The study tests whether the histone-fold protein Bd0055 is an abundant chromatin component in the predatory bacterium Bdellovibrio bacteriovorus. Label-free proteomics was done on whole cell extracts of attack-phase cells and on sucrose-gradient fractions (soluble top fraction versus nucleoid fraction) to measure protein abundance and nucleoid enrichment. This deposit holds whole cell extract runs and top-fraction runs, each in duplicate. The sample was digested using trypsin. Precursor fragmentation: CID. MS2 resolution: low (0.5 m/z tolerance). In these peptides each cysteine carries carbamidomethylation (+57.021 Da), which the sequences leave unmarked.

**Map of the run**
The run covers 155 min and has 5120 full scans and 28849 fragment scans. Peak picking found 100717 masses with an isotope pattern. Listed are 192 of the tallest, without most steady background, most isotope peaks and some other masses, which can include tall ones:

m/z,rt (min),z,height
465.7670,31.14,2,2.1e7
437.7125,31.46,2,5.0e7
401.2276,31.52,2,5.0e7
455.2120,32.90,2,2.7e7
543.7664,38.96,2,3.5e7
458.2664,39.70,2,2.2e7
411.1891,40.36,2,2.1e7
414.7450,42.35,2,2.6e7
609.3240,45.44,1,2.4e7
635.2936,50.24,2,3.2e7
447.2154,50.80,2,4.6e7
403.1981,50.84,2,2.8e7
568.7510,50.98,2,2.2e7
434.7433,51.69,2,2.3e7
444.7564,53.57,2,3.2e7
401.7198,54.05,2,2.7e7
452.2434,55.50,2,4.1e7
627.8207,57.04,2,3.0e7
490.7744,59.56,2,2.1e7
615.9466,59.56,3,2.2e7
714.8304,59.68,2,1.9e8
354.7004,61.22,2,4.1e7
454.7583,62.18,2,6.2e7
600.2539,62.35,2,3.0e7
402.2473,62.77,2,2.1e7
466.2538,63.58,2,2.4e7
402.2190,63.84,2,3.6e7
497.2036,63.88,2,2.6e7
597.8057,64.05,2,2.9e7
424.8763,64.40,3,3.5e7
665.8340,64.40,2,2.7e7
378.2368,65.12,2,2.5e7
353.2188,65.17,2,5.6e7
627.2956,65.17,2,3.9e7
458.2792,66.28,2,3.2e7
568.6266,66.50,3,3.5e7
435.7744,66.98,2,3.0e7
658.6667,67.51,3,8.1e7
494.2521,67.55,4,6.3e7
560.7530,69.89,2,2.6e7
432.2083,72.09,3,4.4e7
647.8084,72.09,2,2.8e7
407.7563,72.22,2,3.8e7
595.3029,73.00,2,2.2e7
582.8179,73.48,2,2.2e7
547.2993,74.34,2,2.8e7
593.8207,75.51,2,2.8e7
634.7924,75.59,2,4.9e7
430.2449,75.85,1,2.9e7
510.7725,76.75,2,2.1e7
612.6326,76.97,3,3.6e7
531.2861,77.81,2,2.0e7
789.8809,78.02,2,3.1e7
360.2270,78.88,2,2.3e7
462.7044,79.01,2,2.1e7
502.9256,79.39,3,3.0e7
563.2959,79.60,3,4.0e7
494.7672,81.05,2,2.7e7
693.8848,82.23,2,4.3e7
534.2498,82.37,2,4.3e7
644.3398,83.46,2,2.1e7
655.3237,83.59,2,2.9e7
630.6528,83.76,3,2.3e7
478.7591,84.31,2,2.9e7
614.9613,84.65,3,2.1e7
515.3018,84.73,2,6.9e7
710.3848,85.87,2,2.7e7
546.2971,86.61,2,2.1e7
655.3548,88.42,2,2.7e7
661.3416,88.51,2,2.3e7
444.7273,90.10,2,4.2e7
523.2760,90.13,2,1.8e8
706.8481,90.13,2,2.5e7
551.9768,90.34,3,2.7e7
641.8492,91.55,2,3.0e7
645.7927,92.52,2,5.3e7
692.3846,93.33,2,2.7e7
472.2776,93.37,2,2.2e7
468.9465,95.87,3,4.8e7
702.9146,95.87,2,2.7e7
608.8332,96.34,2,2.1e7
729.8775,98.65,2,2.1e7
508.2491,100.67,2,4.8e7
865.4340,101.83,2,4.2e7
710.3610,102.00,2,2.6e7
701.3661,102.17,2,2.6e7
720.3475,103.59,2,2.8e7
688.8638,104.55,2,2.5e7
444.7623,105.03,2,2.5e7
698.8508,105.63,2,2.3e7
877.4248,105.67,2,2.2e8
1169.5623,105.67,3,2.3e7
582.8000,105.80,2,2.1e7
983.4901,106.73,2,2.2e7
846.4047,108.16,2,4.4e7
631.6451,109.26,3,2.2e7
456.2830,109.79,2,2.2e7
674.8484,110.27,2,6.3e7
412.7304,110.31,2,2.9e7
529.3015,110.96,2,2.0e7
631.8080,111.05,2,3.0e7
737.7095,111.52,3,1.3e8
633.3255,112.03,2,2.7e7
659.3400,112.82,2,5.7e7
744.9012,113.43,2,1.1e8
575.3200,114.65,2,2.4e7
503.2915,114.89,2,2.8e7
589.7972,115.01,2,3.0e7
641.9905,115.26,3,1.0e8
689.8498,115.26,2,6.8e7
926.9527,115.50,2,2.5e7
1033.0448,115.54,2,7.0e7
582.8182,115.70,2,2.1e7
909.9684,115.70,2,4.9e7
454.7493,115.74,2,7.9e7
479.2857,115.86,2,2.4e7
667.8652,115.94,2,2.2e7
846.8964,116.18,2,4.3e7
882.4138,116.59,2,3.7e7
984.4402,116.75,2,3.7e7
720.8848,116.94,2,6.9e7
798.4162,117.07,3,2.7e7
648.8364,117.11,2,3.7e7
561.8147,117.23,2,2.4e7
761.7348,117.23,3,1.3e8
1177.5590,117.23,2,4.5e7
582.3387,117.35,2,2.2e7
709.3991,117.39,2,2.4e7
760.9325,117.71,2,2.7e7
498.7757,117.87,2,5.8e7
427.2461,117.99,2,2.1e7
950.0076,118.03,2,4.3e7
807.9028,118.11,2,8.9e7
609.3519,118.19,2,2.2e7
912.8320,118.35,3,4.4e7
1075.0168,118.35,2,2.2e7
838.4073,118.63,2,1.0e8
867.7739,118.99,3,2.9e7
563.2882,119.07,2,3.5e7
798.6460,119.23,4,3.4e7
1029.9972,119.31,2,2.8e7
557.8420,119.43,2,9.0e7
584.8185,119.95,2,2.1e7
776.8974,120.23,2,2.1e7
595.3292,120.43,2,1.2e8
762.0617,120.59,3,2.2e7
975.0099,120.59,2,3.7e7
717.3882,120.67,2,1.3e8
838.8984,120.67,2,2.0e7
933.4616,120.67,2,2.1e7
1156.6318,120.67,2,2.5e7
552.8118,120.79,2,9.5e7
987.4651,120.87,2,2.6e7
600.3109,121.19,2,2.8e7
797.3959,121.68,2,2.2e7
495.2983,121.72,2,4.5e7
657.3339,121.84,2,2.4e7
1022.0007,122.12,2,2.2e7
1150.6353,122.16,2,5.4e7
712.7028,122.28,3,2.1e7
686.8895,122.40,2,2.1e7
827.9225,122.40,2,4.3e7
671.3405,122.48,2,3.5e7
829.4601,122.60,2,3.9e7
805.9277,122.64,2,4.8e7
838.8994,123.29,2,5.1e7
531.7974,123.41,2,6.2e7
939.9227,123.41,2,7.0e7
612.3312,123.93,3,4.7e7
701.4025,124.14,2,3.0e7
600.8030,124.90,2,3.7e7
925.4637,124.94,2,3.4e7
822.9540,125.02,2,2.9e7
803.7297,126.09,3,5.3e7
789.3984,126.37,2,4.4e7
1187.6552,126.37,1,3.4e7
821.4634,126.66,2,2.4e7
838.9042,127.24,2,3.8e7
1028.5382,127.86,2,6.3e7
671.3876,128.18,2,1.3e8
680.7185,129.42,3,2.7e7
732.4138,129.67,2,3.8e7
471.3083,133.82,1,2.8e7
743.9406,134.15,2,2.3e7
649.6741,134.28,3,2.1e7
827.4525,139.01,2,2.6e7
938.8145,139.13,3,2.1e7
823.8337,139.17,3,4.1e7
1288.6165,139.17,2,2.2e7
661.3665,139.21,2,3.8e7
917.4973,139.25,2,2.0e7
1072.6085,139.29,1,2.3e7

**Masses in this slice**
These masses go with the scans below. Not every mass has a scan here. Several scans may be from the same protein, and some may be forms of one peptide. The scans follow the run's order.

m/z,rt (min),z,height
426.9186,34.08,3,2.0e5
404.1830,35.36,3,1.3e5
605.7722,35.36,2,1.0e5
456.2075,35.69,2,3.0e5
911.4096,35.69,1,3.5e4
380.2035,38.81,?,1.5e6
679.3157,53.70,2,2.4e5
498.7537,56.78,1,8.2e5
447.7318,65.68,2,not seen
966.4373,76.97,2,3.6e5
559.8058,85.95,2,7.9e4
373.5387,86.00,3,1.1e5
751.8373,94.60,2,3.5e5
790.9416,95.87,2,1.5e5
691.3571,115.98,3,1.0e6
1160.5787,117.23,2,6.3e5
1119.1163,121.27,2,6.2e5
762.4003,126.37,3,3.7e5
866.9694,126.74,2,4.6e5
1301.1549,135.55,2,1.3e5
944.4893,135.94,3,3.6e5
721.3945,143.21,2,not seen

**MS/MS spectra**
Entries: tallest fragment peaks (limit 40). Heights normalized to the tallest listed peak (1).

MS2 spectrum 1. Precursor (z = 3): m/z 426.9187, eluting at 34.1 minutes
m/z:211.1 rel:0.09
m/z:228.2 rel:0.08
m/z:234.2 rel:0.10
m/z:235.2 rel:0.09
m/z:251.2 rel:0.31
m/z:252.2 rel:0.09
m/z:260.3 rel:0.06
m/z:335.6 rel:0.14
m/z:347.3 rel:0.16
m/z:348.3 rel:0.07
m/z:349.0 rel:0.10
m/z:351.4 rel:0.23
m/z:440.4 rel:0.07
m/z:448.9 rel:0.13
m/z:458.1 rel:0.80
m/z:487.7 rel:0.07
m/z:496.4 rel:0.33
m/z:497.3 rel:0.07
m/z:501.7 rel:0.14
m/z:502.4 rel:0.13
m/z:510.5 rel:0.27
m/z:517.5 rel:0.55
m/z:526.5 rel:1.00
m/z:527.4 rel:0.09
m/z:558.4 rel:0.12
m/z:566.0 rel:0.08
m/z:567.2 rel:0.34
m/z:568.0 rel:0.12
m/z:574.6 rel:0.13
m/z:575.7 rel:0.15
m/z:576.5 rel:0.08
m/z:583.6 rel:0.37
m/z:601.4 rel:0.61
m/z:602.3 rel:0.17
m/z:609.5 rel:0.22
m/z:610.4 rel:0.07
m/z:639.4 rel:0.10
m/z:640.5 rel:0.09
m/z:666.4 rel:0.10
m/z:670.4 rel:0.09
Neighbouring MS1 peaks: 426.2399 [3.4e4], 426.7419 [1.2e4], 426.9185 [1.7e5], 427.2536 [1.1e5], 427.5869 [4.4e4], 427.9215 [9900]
Candidate sequences: {"LNHPAHIVHLK": "high, 99%"}
Source protein: Molecular chaperone, Hsp70 family (hsp, Q6MI83)
Peaks accounted for: b2-NH3 = 211.1 | b2 = 228.2 | y2 = 260.3 | b6++ = 335.6 | y9+++ = 351.4 | y8++ = 458.1 | y4 = 496.4 | y4 iso1 = 497.3 | b9++ = 510.5 | y9++ = 526.5 | b10++ = 567.2 | y10++ = 583.6 | y5 = 609.5 | y5 iso1 = 610.4 | b6 = 670.4

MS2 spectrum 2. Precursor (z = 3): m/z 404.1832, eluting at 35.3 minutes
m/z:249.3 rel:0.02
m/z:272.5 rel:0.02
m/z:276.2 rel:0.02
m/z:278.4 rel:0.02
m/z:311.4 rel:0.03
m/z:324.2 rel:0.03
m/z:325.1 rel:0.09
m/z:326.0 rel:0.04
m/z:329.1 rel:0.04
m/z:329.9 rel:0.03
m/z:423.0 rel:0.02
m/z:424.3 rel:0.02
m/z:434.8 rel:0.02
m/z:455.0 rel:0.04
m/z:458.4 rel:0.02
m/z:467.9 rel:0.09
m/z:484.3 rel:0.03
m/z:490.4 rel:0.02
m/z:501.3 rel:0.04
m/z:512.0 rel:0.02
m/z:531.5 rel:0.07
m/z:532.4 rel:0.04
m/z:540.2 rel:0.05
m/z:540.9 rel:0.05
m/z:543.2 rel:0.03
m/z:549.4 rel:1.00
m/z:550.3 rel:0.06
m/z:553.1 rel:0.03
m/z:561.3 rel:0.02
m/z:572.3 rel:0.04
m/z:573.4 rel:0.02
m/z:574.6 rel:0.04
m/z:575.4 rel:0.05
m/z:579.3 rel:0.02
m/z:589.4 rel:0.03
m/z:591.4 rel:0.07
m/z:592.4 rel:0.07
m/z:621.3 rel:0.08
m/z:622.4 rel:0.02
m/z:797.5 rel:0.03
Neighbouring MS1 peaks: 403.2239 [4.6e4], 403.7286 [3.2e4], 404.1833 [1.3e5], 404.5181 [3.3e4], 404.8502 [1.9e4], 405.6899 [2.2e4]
Candidate sequences: {"IYHEDENYK": "high, 98%"}
Source protein: Uncharacterized protein (Bd2043, Q6MLG8)
Peaks accounted for: a2 = 249.3 | y3 = 424.3 | y7++ = 467.9 | b4 = 543.2 | y8++ = 549.4 | y6 = 797.5

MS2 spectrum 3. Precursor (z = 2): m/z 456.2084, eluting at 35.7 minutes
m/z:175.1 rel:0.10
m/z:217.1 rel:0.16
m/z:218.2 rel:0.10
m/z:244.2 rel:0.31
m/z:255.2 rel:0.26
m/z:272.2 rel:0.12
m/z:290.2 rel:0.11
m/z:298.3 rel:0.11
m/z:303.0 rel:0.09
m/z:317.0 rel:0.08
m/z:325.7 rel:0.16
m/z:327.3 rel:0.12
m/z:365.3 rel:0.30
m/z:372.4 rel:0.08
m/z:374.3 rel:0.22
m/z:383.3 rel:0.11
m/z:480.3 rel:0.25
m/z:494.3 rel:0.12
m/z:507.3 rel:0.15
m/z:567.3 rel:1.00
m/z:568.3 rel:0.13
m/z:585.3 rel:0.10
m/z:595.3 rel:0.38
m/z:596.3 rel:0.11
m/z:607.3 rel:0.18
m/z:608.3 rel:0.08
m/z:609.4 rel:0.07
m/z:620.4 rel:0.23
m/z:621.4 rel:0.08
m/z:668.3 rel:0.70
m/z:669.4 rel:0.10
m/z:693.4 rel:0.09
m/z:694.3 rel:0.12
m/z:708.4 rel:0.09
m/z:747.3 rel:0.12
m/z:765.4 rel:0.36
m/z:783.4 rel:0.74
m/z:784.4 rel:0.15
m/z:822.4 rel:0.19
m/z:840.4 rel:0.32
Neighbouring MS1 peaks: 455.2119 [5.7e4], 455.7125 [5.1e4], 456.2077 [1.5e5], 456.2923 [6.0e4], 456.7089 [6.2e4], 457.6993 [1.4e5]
Candidate sequences: {"AGDTSDFAK": "high, 99%"}
Source protein: DNA polymerase I (polA, Q6MPP6)
Peaks accounted for: y2 = 218.2 | b3 = 244.2 | y3 = 365.3 | y4 = 480.3 | y5 = 567.3 | y5 iso1 = 568.3 | y6 = 668.3 | y6 iso1 = 669.4 | b7 = 694.3 | b8-H2O = 747.3 | b8 = 765.4 | y7 = 783.4 | y7 iso1 = 784.4 | y8-H2O = 822.4 | y8 = 840.4

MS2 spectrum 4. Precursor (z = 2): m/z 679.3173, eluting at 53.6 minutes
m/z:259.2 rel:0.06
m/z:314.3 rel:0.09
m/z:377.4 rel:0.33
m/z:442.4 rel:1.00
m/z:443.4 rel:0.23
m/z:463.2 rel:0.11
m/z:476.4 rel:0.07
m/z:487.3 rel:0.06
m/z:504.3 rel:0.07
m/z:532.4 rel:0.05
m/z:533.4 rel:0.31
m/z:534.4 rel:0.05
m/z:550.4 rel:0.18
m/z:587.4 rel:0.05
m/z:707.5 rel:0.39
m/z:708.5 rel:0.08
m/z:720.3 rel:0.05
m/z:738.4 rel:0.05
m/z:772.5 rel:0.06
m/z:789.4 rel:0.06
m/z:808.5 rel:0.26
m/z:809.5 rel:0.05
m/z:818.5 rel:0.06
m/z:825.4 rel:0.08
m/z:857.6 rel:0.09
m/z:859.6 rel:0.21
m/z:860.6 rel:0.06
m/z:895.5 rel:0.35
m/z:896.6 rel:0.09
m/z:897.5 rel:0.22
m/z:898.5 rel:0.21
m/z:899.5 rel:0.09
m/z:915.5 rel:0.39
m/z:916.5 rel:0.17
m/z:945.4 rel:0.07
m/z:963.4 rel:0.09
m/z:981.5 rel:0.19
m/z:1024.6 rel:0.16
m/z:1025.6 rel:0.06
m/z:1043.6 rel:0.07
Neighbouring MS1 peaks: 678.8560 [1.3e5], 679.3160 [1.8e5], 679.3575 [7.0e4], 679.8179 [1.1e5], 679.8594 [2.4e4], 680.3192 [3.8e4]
Candidate sequences: {"GFEESTSSGVTTR": "high, 99%"}
Source protein: Uncharacterized protein (Bd2043, Q6MLG8)
Peaks accounted for: y2-NH3 = 259.2 | y3 = 377.4 | b4 = 463.2 | y4 = 476.4 | b5-H2O = 532.4 | y5 = 533.4 | y5 iso1 = 534.4 | b5 = 550.4 | y7 = 707.5 | y7 iso1 = 708.5 | b7-H2O = 720.3 | b7 = 738.4 | y8 = 808.5 | y8 iso1 = 809.5 | b8 = 825.4 | y9 = 895.5 | y9 iso1 = 896.6 | b10-H2O = 963.4 | b10 = 981.5 | y10 = 1024.6 | y10 iso1 = 1025.6

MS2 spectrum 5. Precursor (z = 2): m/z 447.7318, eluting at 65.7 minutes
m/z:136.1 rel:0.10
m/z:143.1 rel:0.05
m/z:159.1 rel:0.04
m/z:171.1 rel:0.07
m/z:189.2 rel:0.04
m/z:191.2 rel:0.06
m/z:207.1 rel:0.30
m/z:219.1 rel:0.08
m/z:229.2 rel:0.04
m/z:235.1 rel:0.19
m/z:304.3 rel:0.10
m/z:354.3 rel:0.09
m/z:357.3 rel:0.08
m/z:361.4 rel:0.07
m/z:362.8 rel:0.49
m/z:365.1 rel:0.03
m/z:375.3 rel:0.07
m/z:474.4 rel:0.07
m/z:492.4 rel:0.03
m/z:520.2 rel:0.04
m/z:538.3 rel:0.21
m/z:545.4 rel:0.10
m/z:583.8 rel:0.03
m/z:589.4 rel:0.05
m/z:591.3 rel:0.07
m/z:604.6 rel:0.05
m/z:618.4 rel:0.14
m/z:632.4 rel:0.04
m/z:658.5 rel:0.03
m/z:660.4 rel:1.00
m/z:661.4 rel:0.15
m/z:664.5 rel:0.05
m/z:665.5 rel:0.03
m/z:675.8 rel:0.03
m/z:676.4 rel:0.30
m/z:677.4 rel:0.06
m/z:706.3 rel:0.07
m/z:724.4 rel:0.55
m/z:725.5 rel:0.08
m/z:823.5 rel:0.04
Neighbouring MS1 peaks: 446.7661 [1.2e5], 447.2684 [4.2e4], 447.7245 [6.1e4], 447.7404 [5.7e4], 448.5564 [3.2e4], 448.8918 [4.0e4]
Candidate sequences: {"AVWYAER": "fairly high, 90%"}
Source protein: Uncharacterized protein (Bd3023, Q6MIX2)
Peaks accounted for: immonium Y = 136.1 | a2 = 143.1 | immonium W = 159.1 | b2 = 171.1 | y2 = 304.3 | y5++ = 362.8 | y3 = 375.3 | a4 = 492.4 | y4 = 538.3 | b5 = 591.3 | y5-H2O = 706.3 | y5 = 724.4 | y5 iso1 = 725.5 | y6 = 823.5

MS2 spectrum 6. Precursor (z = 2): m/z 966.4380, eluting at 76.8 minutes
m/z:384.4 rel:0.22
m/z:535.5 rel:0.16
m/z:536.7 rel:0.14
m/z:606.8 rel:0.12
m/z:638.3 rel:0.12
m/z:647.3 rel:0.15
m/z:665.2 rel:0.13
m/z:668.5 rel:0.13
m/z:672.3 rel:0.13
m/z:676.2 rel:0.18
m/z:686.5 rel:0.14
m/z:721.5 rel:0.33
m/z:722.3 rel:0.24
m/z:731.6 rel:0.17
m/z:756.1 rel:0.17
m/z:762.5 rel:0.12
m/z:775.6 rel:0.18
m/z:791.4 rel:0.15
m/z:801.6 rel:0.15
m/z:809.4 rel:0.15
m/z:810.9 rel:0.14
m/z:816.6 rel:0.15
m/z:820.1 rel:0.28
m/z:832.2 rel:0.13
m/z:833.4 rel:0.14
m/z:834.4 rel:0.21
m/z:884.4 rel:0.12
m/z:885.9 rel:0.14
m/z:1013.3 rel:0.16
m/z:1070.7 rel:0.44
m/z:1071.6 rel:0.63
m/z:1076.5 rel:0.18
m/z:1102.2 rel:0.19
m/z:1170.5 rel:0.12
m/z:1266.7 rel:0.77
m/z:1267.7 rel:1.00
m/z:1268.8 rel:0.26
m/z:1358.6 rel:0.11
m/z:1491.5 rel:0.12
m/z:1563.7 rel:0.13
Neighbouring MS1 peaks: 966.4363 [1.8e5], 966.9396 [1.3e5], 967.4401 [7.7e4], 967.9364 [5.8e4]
Candidate sequences: unassigned

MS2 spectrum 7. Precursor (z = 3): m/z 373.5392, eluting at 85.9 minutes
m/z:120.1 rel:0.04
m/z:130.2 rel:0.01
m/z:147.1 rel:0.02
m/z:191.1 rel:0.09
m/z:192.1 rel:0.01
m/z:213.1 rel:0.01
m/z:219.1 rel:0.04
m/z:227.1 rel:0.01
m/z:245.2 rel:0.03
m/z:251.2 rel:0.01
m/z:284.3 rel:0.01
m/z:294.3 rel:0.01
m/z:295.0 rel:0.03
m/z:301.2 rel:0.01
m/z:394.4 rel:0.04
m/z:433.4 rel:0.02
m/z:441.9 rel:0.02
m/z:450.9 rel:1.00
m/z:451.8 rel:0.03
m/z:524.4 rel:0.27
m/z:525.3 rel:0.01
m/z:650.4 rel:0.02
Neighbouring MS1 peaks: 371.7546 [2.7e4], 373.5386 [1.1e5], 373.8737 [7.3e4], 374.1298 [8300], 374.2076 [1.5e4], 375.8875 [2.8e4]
Candidate sequences: {"AFLHELNFK": "high, 99%"}
Source protein: DNA polymerase I (polA, Q6MPP6)
Peaks accounted for: immonium F = 120.1 | a2 = 191.1 | b2 = 219.1 | y6++ = 394.4 | y7-H2O++ = 441.9 | y7++ = 450.9 | y8++ = 524.4 | y5 = 650.4

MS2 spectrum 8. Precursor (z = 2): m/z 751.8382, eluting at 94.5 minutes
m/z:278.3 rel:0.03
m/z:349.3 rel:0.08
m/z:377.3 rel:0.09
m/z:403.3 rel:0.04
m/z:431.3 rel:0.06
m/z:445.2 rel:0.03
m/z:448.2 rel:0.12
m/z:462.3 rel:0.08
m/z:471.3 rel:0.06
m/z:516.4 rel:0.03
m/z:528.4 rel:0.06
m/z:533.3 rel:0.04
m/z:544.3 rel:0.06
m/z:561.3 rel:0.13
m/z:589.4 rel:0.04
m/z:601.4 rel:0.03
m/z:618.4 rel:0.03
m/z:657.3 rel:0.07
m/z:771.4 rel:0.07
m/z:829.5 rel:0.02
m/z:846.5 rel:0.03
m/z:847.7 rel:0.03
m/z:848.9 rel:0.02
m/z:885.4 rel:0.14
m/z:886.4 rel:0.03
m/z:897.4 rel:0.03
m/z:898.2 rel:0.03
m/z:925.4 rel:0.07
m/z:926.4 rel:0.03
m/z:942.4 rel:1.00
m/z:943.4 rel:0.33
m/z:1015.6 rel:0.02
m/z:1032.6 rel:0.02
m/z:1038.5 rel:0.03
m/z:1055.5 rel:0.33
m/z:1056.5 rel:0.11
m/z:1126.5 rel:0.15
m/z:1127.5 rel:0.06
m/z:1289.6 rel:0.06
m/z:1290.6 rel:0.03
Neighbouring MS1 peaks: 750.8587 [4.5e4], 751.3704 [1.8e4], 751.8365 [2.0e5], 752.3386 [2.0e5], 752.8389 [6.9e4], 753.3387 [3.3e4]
Candidate sequences: {"VNYAIGNNWDEAH": "high, 99%"}
Source protein: DNA polymerase I (polA, Q6MPP6)
Peaks accounted for: a3 = 349.3 | b3 = 377.3 | b4-NH3 = 431.3 | b4 = 448.2 | y4 = 471.3 | y9++ = 528.4 | a5 = 533.3 | b5-NH3 = 544.3 | b5 = 561.3 | b6-NH3 = 601.4 | b6 = 618.4 | y5 = 657.3 | y6 = 771.4 | b8-NH3 = 829.5 | b8 = 846.5 | y7 = 885.4 | y7 iso1 = 886.4 | y8-NH3 = 925.4 | y8-NH3 iso1 = 926.4 | y8 = 942.4 | y8 iso1 = 943.4 | b9-NH3 = 1015.6 | b9 = 1032.6 | y9-NH3 = 1038.5 | y9 = 1055.5 | y9 iso1 = 1056.5 | y10 = 1126.5 | y10 iso1 = 1127.5 | y11 = 1289.6 | y11 iso1 = 1290.6

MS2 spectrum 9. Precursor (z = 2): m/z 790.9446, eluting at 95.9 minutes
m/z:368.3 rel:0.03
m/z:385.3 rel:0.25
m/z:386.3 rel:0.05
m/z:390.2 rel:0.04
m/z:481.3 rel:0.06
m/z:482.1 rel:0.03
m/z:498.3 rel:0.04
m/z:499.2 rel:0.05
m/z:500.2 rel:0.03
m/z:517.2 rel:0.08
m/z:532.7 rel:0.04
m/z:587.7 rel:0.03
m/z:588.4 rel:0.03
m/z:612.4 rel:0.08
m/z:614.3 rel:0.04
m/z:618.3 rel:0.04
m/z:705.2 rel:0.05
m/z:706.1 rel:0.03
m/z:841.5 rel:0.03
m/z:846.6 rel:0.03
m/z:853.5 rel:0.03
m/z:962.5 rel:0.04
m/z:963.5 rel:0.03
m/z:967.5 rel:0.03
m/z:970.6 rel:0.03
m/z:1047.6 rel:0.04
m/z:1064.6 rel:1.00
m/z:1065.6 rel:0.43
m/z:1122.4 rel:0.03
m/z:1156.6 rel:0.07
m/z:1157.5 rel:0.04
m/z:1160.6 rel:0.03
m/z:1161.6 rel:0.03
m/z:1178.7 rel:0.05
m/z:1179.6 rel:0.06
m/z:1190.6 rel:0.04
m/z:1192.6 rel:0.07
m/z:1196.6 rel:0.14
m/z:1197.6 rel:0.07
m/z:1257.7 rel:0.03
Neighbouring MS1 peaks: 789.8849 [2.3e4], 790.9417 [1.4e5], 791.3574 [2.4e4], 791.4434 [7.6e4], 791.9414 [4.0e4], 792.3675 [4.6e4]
Candidate sequences: {"LSSTQPNLQNIPIR": "high, 99%"}
Source protein: DNA polymerase I (polA, Q6MPP6)
Peaks accounted for: y3-NH3 = 368.3 | y3 = 385.3 | y3 iso1 = 386.3 | y4-NH3 = 481.3 | y4 = 498.3 | b5-H2O = 499.2 | b5 = 517.2 | y5 = 612.4 | b6 = 614.3 | b8 = 841.5 | y7 = 853.5 | y8 = 967.5 | y9-NH3 = 1047.6 | y9 = 1064.6 | y9 iso1 = 1065.6 | b11-H2O = 1178.7 | b11-NH3 = 1179.6 | y10 = 1192.6 | b11 = 1196.6 | b11 iso1 = 1197.6

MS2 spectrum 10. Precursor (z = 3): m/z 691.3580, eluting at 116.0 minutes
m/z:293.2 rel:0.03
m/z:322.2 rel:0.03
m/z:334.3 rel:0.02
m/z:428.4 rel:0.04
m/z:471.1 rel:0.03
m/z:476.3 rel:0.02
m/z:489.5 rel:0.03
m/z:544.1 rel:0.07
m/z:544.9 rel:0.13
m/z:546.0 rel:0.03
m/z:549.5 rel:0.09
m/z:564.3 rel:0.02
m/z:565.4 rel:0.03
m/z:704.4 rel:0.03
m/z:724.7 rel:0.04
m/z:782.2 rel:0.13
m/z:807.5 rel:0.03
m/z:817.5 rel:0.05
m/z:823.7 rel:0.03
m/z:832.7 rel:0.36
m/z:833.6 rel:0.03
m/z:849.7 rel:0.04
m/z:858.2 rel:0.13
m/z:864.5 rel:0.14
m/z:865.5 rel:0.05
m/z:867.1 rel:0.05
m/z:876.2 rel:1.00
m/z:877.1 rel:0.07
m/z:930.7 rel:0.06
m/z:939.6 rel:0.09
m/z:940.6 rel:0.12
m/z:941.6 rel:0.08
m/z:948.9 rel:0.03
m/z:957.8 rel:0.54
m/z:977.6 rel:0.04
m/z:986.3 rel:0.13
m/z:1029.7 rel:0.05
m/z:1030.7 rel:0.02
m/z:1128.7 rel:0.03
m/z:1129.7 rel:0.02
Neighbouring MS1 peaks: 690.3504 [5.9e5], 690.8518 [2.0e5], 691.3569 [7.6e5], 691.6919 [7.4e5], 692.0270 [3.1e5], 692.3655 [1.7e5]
Candidate sequences: {"TGYSTDEEVLLGLEHPIAK": "high, 99%"}
Source protein: DNA polymerase I (polA, Q6MPP6)
Peaks accounted for: b3 = 322.2 | y4 = 428.4 | y9++ = 489.5 | y15-H2O+++ = 549.5 | y5 = 565.4 | y13++ = 724.7 | y14++ = 782.2 | y7 = 807.5 | y15++ = 832.7 | y8 = 864.5 | y8 iso1 = 865.5 | y16++ = 876.2 | y17++ = 957.8 | y9 = 977.6 | y18++ = 986.3

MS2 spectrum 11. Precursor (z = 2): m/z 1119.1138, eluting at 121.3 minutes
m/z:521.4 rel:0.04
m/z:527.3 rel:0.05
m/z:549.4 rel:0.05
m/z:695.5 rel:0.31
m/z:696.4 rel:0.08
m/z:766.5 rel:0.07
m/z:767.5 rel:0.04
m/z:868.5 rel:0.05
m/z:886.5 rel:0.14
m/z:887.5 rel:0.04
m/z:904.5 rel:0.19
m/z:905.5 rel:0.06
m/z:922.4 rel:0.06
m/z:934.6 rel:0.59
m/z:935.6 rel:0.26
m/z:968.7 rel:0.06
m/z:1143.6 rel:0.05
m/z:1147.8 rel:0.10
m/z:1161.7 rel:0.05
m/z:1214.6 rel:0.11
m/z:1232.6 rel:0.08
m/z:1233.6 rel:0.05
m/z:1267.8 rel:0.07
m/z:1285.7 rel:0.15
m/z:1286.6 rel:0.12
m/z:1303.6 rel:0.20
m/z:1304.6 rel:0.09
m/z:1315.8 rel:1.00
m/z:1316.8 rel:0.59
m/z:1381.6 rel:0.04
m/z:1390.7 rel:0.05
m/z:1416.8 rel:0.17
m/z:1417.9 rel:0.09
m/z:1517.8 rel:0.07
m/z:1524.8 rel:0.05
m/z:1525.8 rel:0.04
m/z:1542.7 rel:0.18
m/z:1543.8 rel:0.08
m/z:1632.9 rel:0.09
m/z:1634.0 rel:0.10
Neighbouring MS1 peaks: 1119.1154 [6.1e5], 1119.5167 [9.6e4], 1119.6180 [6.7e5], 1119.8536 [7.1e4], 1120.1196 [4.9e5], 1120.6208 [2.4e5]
Candidate sequences: {"SLFGTVDTTPAAAAPAAPAGPLIK": "fairly high, 90%"}
Source protein: DNA polymerase I (polA, Q6MPP6)
Peaks accounted for: y5 = 527.3 | y7 = 695.5 | y7 iso1 = 696.4 | y8 = 766.5 | y8 iso1 = 767.5 | b9-H2O = 904.5 | b9 = 922.4 | y10 = 934.6 | y10 iso1 = 935.6 | b12-H2O = 1143.6 | y13 = 1147.8 | b12 = 1161.7 | b13-H2O = 1214.6 | b13 = 1232.6 | b13 iso1 = 1233.6 | b14-H2O = 1285.7 | b14-H2O iso1 = 1286.6 | b14 = 1303.6 | b14 iso1 = 1304.6 | y15 = 1315.8 | y15 iso1 = 1316.8 | y16 = 1416.8 | y16 iso1 = 1417.9 | y17 = 1517.8 | b17-H2O = 1524.8 | b17-H2O iso1 = 1525.8 | b17 = 1542.7 | b17 iso1 = 1543.8 | y18 = 1632.9 | y18 iso1 = 1634.0

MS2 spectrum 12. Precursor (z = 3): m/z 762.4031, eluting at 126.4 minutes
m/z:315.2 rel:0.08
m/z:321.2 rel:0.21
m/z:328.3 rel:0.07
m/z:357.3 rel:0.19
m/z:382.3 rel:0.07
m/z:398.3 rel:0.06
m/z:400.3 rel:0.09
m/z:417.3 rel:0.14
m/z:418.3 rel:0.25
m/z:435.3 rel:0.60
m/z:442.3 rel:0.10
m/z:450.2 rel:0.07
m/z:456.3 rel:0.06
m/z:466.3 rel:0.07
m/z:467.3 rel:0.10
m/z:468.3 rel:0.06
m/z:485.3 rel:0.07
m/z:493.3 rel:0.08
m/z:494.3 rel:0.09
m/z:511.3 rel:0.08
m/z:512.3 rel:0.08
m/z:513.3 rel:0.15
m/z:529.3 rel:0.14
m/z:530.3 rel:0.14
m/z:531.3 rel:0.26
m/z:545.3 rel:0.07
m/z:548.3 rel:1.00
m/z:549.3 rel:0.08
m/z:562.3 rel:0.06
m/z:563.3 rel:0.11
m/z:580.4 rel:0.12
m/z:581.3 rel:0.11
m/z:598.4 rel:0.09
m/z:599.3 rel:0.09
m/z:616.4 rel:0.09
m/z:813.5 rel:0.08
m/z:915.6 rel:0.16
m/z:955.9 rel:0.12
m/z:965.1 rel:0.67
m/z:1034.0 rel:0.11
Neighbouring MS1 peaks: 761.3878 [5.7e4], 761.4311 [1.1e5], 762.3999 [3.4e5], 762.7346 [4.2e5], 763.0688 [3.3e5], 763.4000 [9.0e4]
Candidate sequences: {"AFAEDLDIHAATAAEVFGVPLK": "low, 60%"}
Source protein: DNA polymerase I (polA, Q6MPP6), if the peptide is right
Peaks accounted for: y3 = 357.3 | y4 = 456.3 | y5 = 513.3 | b16++ = 813.5 | b18++ = 915.6 | b19-H2O++ = 955.9 | b19++ = 965.1 | y20++ = 1034.0

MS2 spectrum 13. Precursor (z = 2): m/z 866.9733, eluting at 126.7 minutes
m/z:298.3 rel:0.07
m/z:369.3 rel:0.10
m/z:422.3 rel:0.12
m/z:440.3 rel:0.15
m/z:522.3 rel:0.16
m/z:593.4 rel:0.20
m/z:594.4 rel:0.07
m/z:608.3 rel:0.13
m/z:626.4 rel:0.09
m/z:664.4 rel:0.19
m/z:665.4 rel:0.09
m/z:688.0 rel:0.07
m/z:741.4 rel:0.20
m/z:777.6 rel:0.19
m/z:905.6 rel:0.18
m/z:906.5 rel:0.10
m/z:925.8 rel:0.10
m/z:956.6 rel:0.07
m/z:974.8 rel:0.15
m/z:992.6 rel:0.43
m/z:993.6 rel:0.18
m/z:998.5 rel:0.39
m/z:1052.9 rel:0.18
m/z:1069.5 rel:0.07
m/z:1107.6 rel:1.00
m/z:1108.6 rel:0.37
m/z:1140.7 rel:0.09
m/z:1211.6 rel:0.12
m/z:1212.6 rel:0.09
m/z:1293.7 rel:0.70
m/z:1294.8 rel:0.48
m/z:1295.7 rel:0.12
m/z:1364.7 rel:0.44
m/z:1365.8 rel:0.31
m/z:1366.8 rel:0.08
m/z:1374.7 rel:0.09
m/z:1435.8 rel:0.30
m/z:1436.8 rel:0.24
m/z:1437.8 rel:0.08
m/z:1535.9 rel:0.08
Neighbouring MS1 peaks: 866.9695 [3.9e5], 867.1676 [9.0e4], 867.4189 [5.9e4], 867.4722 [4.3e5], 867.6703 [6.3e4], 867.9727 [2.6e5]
Candidate sequences: {"TPVAAWDSQLAAYVLK": "fairly high, 85%", "SPIAAWDSQLAAYVLK": "very low, 10%"}
The evidence is split between these peptides.
Source protein: DNA polymerase I (polA, Q6MPP6)
Fragments explained for the first candidate: b3 = 298.3 | b4 = 369.3 | b5-H2O = 422.3 | b5 = 440.3 | y4 = 522.3 | y5 = 593.4 | y5 iso1 = 594.4 | b6-H2O = 608.3 | b6 = 626.4 | y6 = 664.4 | y6 iso1 = 665.4 | b7 = 741.4 | y7 = 777.6 | y8 = 905.6 | y8 iso1 = 906.5 | b9 = 956.6 | y9 = 992.6 | y9 iso1 = 993.6 | b10 = 1069.5 | y10 = 1107.6 | y10 iso1 = 1108.6 | b11 = 1140.7 | b12 = 1211.6 | b12 iso1 = 1212.6 | y11 = 1293.7 | y11 iso1 = 1294.8 | y12 = 1364.7 | y12 iso1 = 1365.8 | b13 = 1374.7 | y13 = 1435.8 | y13 iso1 = 1436.8

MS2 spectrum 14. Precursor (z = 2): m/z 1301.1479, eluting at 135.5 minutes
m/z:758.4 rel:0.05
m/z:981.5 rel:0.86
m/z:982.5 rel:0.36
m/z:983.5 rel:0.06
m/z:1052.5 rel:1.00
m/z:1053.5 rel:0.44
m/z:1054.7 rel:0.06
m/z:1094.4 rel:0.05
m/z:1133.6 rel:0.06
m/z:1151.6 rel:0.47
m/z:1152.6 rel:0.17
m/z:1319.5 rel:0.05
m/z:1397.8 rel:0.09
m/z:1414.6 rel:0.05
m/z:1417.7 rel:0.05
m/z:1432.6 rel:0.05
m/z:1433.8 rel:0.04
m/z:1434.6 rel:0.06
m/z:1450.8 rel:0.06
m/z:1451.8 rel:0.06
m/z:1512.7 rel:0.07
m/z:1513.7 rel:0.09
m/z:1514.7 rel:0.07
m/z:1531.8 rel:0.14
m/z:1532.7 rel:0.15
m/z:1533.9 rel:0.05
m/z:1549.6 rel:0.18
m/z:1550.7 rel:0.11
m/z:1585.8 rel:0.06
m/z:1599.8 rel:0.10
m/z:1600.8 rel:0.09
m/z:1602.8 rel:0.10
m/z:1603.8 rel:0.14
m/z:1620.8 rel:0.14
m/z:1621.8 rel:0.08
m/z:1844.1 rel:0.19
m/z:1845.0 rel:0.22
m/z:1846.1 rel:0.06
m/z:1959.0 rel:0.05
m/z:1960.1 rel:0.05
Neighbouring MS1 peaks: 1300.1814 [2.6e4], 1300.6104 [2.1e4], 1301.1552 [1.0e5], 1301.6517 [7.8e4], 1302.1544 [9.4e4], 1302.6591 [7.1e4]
Candidate sequences: {"LSVDAGTNPFSDFVVAPYEQIGFK": "fairly high, 90%"}
Source protein: Uncharacterized protein (Bd3023, Q6MIX2)
Peaks accounted for: b8 = 758.4 | y8 = 981.5 | y8 iso1 = 982.5 | y9 = 1052.5 | y9 iso1 = 1053.5 | y10-H2O = 1133.6 | y10 = 1151.6 | y10 iso1 = 1152.6 | y12 = 1397.8 | b14-H2O = 1432.6 | b14 = 1450.8 | b14 iso1 = 1451.8 | y13 = 1512.7 | b15-H2O = 1531.8 | b15-NH3 = 1532.7 | b15-NH3 iso1 = 1533.9 | b15 = 1549.6 | b15 iso1 = 1550.7 | y14 = 1599.8 | y14 iso1 = 1600.8 | b16-H2O = 1602.8 | b16-NH3 = 1603.8 | b16 = 1620.8 | b16 iso1 = 1621.8 | y16 = 1844.1 | y16 iso1 = 1845.0

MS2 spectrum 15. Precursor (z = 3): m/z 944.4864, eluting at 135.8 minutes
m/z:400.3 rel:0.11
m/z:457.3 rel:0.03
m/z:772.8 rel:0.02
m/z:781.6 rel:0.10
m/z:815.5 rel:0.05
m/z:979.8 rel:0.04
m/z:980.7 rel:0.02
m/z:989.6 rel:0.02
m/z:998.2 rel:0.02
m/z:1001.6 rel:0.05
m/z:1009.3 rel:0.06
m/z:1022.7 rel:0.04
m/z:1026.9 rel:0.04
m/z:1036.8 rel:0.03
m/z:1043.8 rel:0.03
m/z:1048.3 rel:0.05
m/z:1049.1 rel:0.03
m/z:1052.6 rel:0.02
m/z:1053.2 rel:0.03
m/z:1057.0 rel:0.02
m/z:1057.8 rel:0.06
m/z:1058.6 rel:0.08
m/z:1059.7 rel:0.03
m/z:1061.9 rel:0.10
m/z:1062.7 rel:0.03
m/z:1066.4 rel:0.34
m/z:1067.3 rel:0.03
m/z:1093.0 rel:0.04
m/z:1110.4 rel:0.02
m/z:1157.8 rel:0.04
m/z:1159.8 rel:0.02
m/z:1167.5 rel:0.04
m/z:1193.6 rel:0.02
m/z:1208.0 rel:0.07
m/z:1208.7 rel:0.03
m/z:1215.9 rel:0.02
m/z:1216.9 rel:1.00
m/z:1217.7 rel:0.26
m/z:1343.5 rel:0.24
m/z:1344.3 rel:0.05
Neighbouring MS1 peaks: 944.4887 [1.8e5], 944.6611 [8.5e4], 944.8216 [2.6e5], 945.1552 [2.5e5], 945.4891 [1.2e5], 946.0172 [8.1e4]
Candidate sequences: {"WGVRPDQFIDYLAIVGDASDNVPGVK": "fairly high, 90%"}
Source protein: DNA polymerase I (polA, Q6MPP6)
Peaks accounted for: y4 = 400.3 | b13++ = 781.6 | y8 = 815.5 | y10 = 1001.6 | b18++ = 1009.3 | y11 = 1058.6 | y11 iso1 = 1059.7 | y12 = 1157.8 | b22++ = 1216.9 | b25++ = 1343.5

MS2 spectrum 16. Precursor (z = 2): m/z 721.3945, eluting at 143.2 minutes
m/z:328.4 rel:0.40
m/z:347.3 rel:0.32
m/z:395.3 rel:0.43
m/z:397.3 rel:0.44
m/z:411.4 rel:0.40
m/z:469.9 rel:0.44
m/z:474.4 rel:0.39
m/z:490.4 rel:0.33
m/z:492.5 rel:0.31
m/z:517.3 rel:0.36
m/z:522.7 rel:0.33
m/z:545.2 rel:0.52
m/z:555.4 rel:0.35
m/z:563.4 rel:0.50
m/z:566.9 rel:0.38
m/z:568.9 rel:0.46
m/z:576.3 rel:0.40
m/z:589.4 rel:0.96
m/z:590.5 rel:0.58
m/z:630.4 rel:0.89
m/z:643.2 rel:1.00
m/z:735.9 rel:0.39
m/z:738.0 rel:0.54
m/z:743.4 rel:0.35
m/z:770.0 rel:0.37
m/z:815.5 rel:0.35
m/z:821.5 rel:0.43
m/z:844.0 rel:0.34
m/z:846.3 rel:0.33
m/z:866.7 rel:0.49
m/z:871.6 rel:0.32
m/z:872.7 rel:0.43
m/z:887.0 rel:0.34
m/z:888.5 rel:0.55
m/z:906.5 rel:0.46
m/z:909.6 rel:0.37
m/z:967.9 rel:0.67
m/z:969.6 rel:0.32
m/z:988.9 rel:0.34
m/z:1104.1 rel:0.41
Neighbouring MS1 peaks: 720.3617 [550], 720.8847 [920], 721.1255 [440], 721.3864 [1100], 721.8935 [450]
Candidate sequences: no reliable match

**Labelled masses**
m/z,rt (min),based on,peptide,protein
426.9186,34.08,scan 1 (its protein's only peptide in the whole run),LNHPAHIVHLK,hsp (rests on one peptide)
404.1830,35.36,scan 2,IYHEDENYK,Uncharacterized protein (Q6MLG8)
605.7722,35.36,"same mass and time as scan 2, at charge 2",IYHEDENYK,Uncharacterized protein (Q6MLG8)
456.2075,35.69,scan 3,AGDTSDFAK,polA
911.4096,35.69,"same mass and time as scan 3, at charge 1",AGDTSDFAK,polA
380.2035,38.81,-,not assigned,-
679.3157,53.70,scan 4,GFEESTSSGVTTR,Uncharacterized protein (Q6MLG8)
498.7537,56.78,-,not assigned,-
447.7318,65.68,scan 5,AVWYAER,Uncharacterized protein (Q6MIX2)
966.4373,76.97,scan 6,not assigned,-
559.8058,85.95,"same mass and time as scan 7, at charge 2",AFLHELNFK,polA
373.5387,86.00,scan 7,AFLHELNFK,polA
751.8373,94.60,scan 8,VNYAIGNNWDEAH,polA
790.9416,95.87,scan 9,LSSTQPNLQNIPIR,polA
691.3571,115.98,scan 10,TGYSTDEEVLLGLEHPIAK,polA
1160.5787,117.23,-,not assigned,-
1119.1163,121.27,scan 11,SLFGTVDTTPAAAAPAAPAGPLIK,polA
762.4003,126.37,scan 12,AFAEDLDIHAATAAEVFGVPLK (uncertain),"polA, if the peptide is right"
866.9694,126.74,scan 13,TPVAAWDSQLAAYVLK,polA
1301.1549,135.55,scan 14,LSVDAGTNPFSDFVVAPYEQIGFK,Uncharacterized protein (Q6MIX2)
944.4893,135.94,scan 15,WGVRPDQFIDYLAIVGDASDNVPGVK,polA
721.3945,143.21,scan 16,not assigned,-

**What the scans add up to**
- Scans 2 and 4: 2 peptides of Uncharacterized protein (Bd2043, Q6MLG8). These scans cover residues 90-98 and 124-136 of its 189 residues.
- Scans 3, 7, 8, 9, 10, 11, 13 and 15: 8 peptides of DNA polymerase I (polA, Q6MPP6). These scans cover residues 164-189, 266-274, 279-302, 402-426, 547-565, 609-622 and 851-863 of its 863 residues. Scan 12 may belong here too.
- Scans 5 and 14: 2 peptides of Uncharacterized protein (Bd3023, Q6MIX2). These scans cover residues 260-283 and 333-339 of its 407 residues.